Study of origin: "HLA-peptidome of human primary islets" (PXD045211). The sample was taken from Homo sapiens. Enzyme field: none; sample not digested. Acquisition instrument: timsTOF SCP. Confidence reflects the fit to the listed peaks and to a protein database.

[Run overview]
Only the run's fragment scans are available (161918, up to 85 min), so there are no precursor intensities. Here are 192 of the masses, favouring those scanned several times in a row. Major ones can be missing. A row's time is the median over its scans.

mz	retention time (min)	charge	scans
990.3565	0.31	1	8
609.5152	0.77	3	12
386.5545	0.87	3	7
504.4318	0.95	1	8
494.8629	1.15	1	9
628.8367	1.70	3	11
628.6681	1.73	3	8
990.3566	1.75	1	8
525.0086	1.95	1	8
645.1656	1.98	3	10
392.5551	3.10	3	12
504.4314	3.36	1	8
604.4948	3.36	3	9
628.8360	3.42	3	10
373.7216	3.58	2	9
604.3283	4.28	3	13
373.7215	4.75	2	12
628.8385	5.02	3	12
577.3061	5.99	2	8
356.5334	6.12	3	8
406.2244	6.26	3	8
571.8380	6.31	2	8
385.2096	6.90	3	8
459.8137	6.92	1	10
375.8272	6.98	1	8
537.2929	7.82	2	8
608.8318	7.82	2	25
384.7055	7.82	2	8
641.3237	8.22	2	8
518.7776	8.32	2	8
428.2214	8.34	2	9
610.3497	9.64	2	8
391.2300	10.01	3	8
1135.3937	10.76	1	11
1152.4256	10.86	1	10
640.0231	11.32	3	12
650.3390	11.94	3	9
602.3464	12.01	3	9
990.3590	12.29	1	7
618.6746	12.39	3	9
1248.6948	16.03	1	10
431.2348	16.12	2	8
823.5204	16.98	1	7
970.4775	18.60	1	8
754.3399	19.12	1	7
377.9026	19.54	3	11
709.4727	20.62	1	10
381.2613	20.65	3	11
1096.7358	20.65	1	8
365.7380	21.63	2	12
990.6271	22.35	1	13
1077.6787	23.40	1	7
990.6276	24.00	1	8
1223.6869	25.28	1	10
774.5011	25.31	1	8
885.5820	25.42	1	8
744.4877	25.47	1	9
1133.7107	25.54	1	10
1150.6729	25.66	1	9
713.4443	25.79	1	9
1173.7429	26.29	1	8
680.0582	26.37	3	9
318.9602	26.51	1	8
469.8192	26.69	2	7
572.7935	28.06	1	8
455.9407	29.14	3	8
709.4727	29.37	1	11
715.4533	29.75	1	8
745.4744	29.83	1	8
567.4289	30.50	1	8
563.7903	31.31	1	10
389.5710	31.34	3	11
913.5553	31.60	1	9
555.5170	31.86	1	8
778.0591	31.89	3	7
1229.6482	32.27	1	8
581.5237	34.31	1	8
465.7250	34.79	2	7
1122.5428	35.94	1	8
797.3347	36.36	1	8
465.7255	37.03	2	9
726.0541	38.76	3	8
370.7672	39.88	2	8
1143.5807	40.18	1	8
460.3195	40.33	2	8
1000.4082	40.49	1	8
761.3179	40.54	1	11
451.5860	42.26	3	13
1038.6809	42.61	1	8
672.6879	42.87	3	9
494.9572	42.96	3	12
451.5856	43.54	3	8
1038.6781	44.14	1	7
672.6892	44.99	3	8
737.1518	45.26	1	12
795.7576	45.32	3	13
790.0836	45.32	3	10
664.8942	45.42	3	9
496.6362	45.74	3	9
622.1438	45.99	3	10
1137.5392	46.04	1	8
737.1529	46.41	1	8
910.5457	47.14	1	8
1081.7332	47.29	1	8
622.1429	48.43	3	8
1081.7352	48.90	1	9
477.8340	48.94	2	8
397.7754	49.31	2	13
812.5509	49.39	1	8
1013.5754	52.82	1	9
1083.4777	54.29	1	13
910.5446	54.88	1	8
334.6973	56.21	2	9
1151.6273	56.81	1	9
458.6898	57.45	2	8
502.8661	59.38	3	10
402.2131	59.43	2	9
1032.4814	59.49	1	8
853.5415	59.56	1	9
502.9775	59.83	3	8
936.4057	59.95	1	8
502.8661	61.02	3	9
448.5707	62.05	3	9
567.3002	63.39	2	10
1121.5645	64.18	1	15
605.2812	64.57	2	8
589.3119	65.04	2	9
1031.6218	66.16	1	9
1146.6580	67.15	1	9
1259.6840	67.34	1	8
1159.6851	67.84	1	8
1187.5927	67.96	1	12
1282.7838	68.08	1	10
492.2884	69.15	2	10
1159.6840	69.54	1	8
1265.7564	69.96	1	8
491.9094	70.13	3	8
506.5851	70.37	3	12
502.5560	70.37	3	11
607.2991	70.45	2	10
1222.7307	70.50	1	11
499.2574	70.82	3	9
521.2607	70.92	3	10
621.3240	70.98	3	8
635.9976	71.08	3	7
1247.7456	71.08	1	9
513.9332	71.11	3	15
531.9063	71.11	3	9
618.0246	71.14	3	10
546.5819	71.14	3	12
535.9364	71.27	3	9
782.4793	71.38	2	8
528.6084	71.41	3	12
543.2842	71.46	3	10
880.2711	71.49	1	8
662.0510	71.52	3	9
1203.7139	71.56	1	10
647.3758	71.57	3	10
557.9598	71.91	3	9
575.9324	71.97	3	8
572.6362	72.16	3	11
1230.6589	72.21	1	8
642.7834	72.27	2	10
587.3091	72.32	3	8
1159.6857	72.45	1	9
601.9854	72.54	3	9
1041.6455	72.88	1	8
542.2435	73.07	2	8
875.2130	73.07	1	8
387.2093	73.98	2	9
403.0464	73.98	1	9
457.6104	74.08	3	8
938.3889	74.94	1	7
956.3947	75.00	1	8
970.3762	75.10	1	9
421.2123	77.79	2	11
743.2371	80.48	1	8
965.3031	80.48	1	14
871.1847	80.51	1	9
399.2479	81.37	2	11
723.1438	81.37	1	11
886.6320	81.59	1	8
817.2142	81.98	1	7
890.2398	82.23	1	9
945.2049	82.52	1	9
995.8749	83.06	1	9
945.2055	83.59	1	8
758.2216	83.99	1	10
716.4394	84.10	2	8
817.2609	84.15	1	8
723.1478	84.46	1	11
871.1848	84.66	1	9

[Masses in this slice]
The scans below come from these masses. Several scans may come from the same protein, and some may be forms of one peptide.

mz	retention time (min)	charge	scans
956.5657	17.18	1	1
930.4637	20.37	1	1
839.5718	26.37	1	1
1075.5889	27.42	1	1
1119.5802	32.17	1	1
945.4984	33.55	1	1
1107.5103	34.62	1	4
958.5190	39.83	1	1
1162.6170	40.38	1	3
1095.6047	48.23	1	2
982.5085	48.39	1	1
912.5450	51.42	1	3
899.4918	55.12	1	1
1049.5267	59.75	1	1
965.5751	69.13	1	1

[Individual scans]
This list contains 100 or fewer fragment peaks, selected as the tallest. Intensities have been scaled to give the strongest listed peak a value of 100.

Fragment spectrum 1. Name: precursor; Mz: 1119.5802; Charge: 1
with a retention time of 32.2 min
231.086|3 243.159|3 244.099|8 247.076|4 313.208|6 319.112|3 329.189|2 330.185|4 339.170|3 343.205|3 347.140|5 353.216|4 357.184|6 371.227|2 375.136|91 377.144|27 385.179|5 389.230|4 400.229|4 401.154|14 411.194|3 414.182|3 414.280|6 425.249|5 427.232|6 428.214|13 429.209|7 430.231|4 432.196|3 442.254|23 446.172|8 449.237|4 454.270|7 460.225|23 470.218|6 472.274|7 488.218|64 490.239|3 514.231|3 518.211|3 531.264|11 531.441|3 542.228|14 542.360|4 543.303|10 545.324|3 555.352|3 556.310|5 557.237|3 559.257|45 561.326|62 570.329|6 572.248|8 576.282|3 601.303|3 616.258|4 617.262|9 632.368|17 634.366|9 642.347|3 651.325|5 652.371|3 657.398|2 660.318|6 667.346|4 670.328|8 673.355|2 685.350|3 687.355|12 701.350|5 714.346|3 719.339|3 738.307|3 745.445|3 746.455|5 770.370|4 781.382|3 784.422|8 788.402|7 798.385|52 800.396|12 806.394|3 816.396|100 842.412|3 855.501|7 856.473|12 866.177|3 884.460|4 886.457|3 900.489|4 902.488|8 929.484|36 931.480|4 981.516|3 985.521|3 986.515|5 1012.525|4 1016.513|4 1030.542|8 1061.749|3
What each peak is:
561.326 y5+
632.368 y6+
745.445 y7+
247.076 b2+
375.136 b3+
488.218 b4+
559.257 b5+
687.355 b6+
816.396 b7+
929.484 b8+
1030.542 b9+
855.501 y8-H2O+
856.473 y8-NH3+
542.228 b5-NH3+
670.328 b6-NH3+
798.385 b7-H2O+
1012.525 b9-H2O+
347.140 a3+
460.225 a4+
531.264 a5+
788.402 a7+
244.099 int DQ
329.189 int AKE
353.216 int KEL-H2O
357.184 int DQL
371.227 int KEL
428.214 int DQLA
472.274 int KELT
ID: MDQLAKELTA
Reliability: 0.99
Runners-up: -

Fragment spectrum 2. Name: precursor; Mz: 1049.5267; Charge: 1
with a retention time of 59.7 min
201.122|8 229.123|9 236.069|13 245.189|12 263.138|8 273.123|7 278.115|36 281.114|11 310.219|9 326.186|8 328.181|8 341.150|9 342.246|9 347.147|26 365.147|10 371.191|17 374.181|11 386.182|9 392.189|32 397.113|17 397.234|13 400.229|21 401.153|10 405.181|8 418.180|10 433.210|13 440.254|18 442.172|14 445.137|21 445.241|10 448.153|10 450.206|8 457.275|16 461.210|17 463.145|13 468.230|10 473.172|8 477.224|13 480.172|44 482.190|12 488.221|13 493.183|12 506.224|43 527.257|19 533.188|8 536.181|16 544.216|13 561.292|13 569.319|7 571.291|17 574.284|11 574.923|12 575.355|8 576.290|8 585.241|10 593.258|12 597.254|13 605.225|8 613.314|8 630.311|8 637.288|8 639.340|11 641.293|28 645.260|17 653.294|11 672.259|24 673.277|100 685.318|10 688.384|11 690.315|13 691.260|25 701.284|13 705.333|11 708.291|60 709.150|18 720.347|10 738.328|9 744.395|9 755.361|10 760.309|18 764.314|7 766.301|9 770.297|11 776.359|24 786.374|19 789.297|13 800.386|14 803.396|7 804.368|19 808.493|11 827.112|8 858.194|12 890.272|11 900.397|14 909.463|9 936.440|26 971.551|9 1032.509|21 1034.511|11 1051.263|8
What each peak is:
245.189 y2+
342.246 y3+
457.275 y4+
229.123 b2+
392.189 b3+
506.224 b4+
593.258 b5+
708.291 b6+
803.396 y7-H2O+
804.368 y7-NH3+
488.221 b4-H2O+
691.260 b6-NH3+
900.397 b8-H2O+
201.122 a2+
1032.509 p-NH3+
365.147 int YNS
ID: DIYNSDPLI
Reliability: 0.99
Runners-up: -

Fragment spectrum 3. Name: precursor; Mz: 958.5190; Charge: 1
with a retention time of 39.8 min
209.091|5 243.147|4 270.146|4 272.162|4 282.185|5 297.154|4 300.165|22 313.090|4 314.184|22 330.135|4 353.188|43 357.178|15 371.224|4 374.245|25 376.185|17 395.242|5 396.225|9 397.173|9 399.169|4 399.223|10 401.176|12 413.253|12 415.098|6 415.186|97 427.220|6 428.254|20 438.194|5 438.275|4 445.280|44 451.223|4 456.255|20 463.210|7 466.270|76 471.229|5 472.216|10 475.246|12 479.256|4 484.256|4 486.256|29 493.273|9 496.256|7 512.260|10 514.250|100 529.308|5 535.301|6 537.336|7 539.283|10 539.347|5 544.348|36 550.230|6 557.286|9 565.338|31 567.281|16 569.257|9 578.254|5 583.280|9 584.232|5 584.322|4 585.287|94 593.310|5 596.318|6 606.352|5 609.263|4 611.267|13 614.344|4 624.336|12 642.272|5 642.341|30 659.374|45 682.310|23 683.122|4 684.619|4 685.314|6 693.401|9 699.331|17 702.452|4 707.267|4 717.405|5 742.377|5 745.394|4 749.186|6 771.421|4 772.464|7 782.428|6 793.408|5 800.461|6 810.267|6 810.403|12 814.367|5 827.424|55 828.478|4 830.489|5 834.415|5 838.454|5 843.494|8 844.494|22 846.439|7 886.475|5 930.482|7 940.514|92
What each peak is:
374.245 y3+
445.280 y4+
544.348 y5+
659.374 y6+
772.464 y7+
843.494 y8+
300.165 b3+
415.186 b4+
514.250 b5+
585.287 b6+
699.331 b7+
827.424 b8+
428.254 y4-NH3+
642.341 y6-NH3+
397.173 b4-H2O+
496.256 b5-H2O+
567.281 b6-H2O+
682.310 b7-NH3+
810.403 b8-NH3+
272.162 a3+
486.256 a5+
940.514 p-H2O+
243.147 int NK
314.184 int ANK
399.223 int ALDV
413.253 int VANK
ID: DALDVANKI
Reliability: 0.99
Runners-up: -

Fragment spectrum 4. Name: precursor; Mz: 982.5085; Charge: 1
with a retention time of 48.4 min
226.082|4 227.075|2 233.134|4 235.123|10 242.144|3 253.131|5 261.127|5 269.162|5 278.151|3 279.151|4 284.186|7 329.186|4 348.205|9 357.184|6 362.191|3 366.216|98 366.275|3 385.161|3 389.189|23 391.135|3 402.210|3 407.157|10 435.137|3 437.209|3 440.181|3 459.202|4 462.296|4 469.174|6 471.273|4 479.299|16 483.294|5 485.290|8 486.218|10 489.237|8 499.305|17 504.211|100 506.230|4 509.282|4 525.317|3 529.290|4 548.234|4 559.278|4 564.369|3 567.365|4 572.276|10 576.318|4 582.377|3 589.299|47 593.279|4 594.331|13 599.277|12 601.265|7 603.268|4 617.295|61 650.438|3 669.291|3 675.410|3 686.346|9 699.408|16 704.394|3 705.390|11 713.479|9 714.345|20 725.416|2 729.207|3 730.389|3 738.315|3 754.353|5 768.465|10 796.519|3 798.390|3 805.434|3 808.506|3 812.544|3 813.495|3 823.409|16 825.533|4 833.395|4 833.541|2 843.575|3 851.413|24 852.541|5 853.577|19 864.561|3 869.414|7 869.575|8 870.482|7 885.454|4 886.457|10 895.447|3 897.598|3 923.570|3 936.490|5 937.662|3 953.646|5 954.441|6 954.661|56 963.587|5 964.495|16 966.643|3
What each peak is:
269.162 y2+
366.216 y3+
479.299 y4+
594.331 y5+
885.454 y7+
261.127 b2+
389.189 b3+
504.211 b4+
617.295 b5+
714.345 b6+
851.413 b7+
348.205 y3-H2O+
576.318 y5-H2O+
599.277 b5-H2O+
833.395 b7-H2O+
233.134 a2+
589.299 a5+
686.346 a6+
823.409 a7+
964.495 p-H2O+
235.123 int PH
357.184 int QDL
407.157 int YQD
ID: PYQDLPHL
Reliability: 0.99
Runners-up: -

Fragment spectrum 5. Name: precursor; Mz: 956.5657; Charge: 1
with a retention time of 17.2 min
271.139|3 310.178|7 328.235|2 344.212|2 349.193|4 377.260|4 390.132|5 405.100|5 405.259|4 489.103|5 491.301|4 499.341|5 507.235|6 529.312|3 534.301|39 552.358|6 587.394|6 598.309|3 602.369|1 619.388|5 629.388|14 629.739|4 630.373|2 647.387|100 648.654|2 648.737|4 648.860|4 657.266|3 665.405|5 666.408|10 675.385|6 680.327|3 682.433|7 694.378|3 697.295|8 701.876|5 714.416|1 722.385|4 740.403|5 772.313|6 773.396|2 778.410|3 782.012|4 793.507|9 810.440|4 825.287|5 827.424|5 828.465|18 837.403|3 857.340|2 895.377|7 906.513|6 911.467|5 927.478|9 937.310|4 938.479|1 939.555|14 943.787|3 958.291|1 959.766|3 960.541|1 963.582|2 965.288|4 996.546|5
What each peak is:
310.178 y2+
665.405 y6+
793.507 y7+
349.193 b3+
534.301 b5+
647.387 b6+
810.440 b7+
629.388 b6-H2O+
630.373 b6-NH3+
619.388 a6+
939.555 p-NH3+
ID: YKGGKIYK
Reliability: 0.99
Runners-up: -

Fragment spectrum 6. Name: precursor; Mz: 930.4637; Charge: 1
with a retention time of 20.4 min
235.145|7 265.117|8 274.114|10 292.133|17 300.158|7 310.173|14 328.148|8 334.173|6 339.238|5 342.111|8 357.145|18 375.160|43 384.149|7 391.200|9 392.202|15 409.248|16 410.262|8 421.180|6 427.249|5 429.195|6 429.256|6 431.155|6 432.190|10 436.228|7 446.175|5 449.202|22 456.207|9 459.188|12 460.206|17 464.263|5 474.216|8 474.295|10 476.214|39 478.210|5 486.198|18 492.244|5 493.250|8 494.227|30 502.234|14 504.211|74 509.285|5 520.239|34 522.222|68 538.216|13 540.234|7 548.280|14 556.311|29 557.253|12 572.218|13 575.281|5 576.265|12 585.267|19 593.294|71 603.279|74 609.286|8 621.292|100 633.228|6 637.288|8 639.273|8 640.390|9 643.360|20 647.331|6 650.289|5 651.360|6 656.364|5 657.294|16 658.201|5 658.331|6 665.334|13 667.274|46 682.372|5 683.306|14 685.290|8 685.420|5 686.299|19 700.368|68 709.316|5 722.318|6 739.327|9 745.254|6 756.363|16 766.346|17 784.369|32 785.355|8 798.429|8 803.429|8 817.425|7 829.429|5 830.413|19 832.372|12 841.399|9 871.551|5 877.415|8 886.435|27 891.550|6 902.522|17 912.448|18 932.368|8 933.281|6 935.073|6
What each peak is:
310.173 y2+
409.248 y3+
556.311 y4+
643.360 y5+
700.368 y6+
829.429 y7+
375.160 b4+
522.222 b5+
621.292 b6+
784.369 b7+
682.372 y6-H2O+
357.145 b4-H2O+
504.211 b5-H2O+
603.279 b6-H2O+
766.346 b7-H2O+
494.227 a5+
593.294 a6+
756.363 a7+
912.448 p-H2O+
292.133 int GSF
334.173 int SFV
391.200 int GSFV
421.180 int EGSF
ID: TEGSFVYK
Reliability: 0.99
Runners-up: -

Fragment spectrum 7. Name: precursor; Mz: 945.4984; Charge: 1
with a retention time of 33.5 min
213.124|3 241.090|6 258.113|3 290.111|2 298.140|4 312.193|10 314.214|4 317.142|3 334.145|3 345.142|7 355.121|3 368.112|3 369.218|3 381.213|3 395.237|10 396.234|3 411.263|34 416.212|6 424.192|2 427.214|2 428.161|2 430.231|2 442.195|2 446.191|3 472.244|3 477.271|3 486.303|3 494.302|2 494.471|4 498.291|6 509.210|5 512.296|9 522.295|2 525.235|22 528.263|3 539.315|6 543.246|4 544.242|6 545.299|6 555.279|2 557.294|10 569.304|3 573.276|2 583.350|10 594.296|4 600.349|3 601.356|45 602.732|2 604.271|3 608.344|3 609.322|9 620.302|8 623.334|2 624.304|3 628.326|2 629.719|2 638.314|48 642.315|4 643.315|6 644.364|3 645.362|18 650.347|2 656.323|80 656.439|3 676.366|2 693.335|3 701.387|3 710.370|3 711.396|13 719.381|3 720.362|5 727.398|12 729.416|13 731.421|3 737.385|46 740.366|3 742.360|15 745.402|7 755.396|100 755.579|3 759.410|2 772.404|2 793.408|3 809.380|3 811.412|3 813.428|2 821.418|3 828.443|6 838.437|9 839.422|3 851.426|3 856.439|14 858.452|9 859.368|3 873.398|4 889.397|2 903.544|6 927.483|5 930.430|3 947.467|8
What each peak is:
601.356 y6+
729.416 y7+
858.452 y8+
345.142 b3+
442.195 b4+
543.246 b5+
656.323 b6+
755.396 b7+
856.439 b8+
583.350 y6-H2O+
525.235 b5-H2O+
638.314 b6-H2O+
737.385 b7-H2O+
838.437 b8-H2O+
839.422 b8-NH3+
317.142 a3+
628.326 a6+
727.398 a7+
828.443 a8+
927.483 p-H2O+
258.113 int EQ
312.193 int PTL
314.214 int TLV
411.263 int PTLV
ID: SEQPTLVTA
Reliability: 0.98
Runners-up: -

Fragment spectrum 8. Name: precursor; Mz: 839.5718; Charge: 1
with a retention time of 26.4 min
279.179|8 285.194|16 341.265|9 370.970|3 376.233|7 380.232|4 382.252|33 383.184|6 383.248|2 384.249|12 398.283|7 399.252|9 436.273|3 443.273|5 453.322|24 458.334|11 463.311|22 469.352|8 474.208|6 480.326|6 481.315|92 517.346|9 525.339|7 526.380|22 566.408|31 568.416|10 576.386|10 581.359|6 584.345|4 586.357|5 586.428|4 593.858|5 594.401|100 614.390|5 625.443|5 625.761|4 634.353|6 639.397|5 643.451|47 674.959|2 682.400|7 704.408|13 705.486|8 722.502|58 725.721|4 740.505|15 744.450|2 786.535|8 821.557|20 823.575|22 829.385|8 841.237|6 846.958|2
What each peak is:
458.334 y4+
586.428 y5+
643.451 y6+
382.252 b4+
481.315 b5+
594.401 b6+
722.502 b7+
463.311 b5-H2O+
576.386 b6-H2O+
453.322 a5+
566.408 a6+
821.557 p-H2O+
285.194 int VGK
398.283 int GKVL
469.352 int KVLK
ID: PVGKVLKV
Reliability: 0.98
Runners-up: -

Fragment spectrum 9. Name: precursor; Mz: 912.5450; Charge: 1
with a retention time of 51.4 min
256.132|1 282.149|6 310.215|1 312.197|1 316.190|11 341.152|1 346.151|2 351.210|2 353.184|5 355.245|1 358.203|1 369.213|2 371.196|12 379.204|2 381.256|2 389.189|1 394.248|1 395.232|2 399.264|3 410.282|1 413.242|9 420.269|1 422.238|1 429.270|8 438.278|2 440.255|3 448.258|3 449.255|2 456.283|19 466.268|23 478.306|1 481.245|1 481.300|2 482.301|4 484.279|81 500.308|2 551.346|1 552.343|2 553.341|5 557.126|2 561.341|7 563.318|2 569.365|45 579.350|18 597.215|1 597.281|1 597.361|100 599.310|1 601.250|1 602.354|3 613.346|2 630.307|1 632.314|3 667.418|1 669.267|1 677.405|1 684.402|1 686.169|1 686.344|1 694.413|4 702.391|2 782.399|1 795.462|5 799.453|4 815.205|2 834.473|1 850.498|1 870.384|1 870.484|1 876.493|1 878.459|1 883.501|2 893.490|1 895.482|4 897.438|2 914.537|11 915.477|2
What each peak is:
316.190 y3+
429.270 y4+
500.308 y5+
702.391 y7+
799.453 y8+
312.197 b3+
413.242 b4+
484.279 b5+
597.361 b6+
694.413 b7+
795.462 b8+
482.301 y5-H2O+
684.402 y7-H2O+
395.232 b4-H2O+
466.268 b5-H2O+
579.350 b6-H2O+
456.283 a5+
569.365 a6+
371.196 int PTTA
ID: LPTTALPTV
Reliability: 0.99
Runners-up: -

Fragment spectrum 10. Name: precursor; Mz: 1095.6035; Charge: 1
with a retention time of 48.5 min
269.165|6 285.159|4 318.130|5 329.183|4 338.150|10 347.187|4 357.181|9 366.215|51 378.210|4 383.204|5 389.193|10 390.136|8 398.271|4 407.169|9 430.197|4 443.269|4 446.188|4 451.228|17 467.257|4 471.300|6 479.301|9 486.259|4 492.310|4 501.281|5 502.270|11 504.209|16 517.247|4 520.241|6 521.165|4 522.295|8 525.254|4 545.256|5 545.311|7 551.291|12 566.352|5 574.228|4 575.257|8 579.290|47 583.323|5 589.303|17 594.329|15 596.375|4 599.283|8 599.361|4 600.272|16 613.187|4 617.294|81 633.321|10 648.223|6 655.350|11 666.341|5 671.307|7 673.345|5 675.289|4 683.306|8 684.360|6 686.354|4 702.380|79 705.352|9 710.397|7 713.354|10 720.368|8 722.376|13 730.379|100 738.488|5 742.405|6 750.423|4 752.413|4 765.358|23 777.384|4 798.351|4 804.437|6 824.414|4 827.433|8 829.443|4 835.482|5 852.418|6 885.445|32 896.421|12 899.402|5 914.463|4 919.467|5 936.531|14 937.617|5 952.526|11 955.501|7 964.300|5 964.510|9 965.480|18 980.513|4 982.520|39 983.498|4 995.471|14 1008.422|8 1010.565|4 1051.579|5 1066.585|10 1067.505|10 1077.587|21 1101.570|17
Against scan 4, the neutral mass is about 113.09 Da heavier. Recurring here: scan 4's y2+, y3+, y4+, y5+ and y7+. Shifted by that mass: that scan's b4+ to 617.294 (b5+ here), b5+ to 730.379 (b6+ here), b6+ to 827.433 (b7+ here), b7+ to 964.510 (b8+ here).
What each peak is:
269.165 y2+
366.215 y3+
479.301 y4+
594.329 y5+
722.376 y6+
885.445 y7+
982.520 y8+
502.270 b4+
617.294 b5+
730.379 b6+
827.433 b7+
964.510 b8+
705.352 y6-NH3+
965.480 y8-NH3+
599.283 b5-H2O+
600.272 b5-NH3+
713.354 b6-NH3+
589.303 a5+
702.380 a6+
1077.587 p-H2O+
357.181 int QDL
504.209 int PYQD
520.241 int YQDL
ID: IPYQDLPHL
Reliability: 0.99
Runners-up: -

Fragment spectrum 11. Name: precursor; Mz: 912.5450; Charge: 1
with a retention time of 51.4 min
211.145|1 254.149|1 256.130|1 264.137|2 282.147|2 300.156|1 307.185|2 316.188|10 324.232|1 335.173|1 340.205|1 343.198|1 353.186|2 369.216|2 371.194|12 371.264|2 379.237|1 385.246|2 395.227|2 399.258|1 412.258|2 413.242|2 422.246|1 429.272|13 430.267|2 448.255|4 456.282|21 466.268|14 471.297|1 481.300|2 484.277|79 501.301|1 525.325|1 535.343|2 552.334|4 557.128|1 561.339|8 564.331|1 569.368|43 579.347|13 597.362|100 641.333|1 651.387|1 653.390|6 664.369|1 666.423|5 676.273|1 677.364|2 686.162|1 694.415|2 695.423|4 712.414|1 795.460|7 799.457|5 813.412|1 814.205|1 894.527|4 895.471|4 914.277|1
Same precursor as scan 9 and at about the same time. The peaks in common include scan 9's b4+, b5+, b6+, b7+, b8+, y3+, y4+ and y8+.
What each peak is:
316.188 y3+
429.272 y4+
799.457 y8+
211.145 b2+
413.242 b4+
484.277 b5+
597.362 b6+
694.415 b7+
795.460 b8+
395.227 b4-H2O+
466.268 b5-H2O+
579.347 b6-H2O+
385.246 a4+
456.282 a5+
569.368 a6+
666.423 a7+
894.527 p-H2O+
282.147 int PTT-H2O
300.156 int PTT
371.194 int PTTA
ID: LPTTALPTV
Reliability: 0.99
Runners-up: -

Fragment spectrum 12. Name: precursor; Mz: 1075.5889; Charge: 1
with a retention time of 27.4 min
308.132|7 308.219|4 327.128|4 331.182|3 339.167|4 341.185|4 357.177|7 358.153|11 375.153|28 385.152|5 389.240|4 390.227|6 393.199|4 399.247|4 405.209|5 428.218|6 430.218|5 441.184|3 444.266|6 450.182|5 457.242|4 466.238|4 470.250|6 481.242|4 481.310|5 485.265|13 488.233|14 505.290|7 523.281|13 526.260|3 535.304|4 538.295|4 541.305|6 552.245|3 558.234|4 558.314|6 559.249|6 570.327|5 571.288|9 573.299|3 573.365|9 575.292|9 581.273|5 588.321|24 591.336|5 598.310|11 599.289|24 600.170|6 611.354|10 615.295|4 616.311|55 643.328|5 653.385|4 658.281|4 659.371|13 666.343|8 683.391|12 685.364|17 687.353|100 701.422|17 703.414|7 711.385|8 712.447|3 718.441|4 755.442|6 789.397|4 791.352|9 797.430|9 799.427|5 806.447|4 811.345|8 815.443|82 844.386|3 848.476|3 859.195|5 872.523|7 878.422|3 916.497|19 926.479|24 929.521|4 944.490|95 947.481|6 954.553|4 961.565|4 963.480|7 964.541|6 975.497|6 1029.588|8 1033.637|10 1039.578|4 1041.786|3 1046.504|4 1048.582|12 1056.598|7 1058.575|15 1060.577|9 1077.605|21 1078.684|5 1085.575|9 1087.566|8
What each peak is:
389.240 y3+
573.365 y5+
701.422 y6+
947.481 y8+
616.311 b5+
687.353 b6+
815.443 b7+
944.490 b8+
799.427 y7-NH3+
598.310 b5-H2O+
599.289 b5-NH3+
797.430 b7-H2O+
926.479 b8-H2O+
588.321 a5+
916.497 a8+
1058.575 p-NH3+
357.177 int DQL
428.218 int DQLA
ID: KMDQLAKEL
Reliability: 0.99
Runners-up: -

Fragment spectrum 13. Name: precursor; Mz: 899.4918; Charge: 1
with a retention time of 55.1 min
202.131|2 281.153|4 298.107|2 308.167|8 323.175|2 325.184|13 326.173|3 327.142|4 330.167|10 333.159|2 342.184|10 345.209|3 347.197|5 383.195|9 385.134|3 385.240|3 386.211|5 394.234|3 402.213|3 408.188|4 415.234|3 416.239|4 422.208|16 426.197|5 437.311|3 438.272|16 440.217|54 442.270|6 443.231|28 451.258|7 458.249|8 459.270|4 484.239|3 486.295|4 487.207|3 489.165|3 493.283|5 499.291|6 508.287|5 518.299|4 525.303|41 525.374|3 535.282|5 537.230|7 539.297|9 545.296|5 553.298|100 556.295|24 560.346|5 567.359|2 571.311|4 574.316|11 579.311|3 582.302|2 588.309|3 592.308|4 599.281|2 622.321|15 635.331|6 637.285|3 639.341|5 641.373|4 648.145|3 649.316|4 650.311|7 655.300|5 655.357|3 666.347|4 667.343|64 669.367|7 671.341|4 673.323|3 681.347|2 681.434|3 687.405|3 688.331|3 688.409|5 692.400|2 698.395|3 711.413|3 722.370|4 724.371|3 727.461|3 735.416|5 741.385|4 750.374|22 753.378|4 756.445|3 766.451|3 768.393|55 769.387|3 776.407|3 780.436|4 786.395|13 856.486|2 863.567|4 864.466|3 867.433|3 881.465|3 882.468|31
What each peak is:
347.197 y3+
574.316 y6+
687.405 y7+
326.173 b3+
383.195 b4+
440.217 b5+
553.298 b6+
667.343 b7+
768.393 b8+
442.270 y4-H2O+
499.291 y5-H2O+
766.451 y8-H2O+
422.208 b5-H2O+
535.282 b6-H2O+
650.311 b7-NH3+
750.374 b8-H2O+
525.303 a6+
639.341 a7+
881.465 p-H2O+
882.468 p-NH3+
325.184 int PLGG
342.184 int GGLN
386.211 int GLNT
438.272 int PLGGL
769.387 b8+ isotope
ID: DPLGGLNTI
Reliability: 0.99
Runners-up: -

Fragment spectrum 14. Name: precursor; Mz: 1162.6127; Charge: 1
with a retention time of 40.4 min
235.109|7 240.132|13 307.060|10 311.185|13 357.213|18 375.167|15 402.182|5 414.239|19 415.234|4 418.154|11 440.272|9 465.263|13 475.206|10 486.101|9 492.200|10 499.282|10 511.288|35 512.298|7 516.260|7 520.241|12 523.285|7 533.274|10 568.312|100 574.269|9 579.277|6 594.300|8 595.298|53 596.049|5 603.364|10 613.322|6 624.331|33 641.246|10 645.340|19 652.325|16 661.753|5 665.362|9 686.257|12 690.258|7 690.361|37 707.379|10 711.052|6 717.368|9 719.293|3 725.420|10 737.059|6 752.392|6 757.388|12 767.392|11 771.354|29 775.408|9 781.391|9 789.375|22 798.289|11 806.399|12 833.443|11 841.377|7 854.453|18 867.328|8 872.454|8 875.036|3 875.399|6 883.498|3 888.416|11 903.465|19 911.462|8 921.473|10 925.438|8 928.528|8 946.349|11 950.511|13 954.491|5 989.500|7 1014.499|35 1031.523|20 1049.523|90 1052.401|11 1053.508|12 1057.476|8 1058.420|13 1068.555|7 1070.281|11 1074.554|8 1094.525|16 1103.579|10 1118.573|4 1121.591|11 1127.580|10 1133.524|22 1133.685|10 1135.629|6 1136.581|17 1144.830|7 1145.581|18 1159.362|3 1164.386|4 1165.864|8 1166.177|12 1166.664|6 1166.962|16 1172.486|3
What each peak is:
357.213 y3+
414.239 y4+
511.288 y5+
568.312 y6+
928.528 y9+
235.109 b2+
595.298 b5+
652.325 b6+
806.399 b8+
903.465 b9+
1031.523 b10+
707.379 y7-NH3+
854.453 y8-NH3+
911.462 y9-NH3+
1074.554 y10-NH3+
789.375 b8-NH3+
1014.499 b10-NH3+
624.331 a6+
1145.581 p-NH3+
311.185 int RGP
512.298 y5+ isotope
ID: AYGFRGPGPQL
Reliability: 0.99
Runners-up: -

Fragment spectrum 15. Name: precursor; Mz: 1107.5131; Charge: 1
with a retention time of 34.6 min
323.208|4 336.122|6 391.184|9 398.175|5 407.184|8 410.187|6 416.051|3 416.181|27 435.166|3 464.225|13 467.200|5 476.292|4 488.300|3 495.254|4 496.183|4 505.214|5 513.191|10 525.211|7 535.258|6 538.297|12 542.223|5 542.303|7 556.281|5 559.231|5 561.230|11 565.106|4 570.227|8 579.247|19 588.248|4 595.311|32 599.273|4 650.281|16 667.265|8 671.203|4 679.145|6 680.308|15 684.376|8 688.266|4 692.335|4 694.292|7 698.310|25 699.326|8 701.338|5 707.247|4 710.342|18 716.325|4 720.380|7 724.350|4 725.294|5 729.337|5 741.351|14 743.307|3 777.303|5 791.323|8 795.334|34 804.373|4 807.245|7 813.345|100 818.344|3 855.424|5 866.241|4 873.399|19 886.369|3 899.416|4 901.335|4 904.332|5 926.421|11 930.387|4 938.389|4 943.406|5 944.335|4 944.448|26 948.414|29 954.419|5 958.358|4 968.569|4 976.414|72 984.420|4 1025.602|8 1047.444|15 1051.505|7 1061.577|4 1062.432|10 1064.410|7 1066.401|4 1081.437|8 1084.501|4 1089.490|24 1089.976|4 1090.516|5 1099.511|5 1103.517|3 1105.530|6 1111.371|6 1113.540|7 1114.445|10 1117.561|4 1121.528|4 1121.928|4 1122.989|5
What each peak is:
410.187 y3+
538.297 y4+
595.311 y5+
710.342 y6+
873.399 y7+
944.448 y8+
398.175 b3+
513.191 b4+
570.227 b5+
698.310 b6+
813.345 b7+
976.414 b8+
692.335 y6-H2O+
855.424 y7-H2O+
926.421 y8-H2O+
680.308 b6-H2O+
795.334 b7-H2O+
542.223 a5+
948.414 a8+
1089.490 p-H2O+
1090.516 p-NH3+
336.122 int YDG
416.181 int DGKD
ID: YAYDGKDYI
Reliability: 0.50
Runners-up: YAYDGKDYL (prob. 0.50)

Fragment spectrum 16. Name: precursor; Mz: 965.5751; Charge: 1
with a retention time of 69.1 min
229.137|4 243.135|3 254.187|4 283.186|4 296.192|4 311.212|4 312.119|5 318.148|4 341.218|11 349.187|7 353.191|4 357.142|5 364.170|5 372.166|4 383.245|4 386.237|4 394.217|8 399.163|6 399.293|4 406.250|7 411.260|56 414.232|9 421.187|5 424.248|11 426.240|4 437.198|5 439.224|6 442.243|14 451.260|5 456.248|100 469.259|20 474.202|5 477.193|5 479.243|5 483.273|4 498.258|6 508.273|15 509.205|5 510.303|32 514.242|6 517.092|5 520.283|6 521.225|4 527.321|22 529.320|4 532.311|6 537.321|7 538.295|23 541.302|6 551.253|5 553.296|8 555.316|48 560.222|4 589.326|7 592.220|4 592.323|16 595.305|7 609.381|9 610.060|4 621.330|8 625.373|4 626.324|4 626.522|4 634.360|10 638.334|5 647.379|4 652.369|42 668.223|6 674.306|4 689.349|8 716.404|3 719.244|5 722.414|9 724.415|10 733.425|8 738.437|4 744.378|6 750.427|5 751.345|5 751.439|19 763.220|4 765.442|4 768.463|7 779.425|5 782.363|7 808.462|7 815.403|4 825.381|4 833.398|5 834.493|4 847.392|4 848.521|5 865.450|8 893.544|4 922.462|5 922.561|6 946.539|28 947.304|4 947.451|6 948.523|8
What each peak is:
411.260 y4+
625.373 y6+
738.437 y7+
341.218 b3+
456.248 b4+
555.316 b5+
652.369 b6+
751.439 b7+
439.224 b4-NH3+
537.321 b5-H2O+
538.295 b5-NH3+
634.360 b6-H2O+
733.425 b7-H2O+
527.321 a5+
948.523 p-NH3+
ID: NLLDVPVPV
Reliability: 0.99
Runners-up: -

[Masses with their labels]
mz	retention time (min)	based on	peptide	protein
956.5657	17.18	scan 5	YKGGKIYK	GDI2 (or a close relative)
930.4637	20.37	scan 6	TEGSFVYK	GDI2
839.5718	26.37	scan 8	PVGKVLKV	UBR5
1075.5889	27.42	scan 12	KMDQLAKEL	CHGA
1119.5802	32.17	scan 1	MDQLAKELTA	CHGA
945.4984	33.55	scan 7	SEQPTLVTA	WDR75
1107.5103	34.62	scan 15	YAYDGKDYI (I or L uncertain)	HLA-B (or a close relative)
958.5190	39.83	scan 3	DALDVANKI	RPL23A
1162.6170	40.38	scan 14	AYGFRGPGPQL	CHGA
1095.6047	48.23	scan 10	IPYQDLPHL	MGLL
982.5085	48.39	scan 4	PYQDLPHL	MGLL
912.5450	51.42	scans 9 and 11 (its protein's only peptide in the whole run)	LPTTALPTV	MLXIP (rests on one peptide)
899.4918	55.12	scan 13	DPLGGLNTI	DNM1L
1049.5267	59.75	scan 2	DIYNSDPLI	MGLL
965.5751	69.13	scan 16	NLLDVPVPV	DNM1L

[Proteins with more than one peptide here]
- Scans 1, 12 and 14: 3 peptides of Chromogranin-A (CHGA, P10645). These scans cover residues 344-354 and 380-390 of its 457 residues.
- Scans 2, 4 and 10: 3 peptides of Monoglyceride lipase (MGLL, Q99685). These scans cover residues 14-22 and 192-200 of its 303 residues.
- Scans 5 and 6: 2 peptides of Rab GDP dissociation inhibitor beta (GDI2, P50395). These scans cover residues 105-118 of its 445 residues. 1 of the peptides could also come from a close relative.
- Scans 13 and 16: 2 peptides of Dynamin-1-like protein (DNM1L, O00429). These scans cover residues 382-390 and 624-632 of its 736 residues.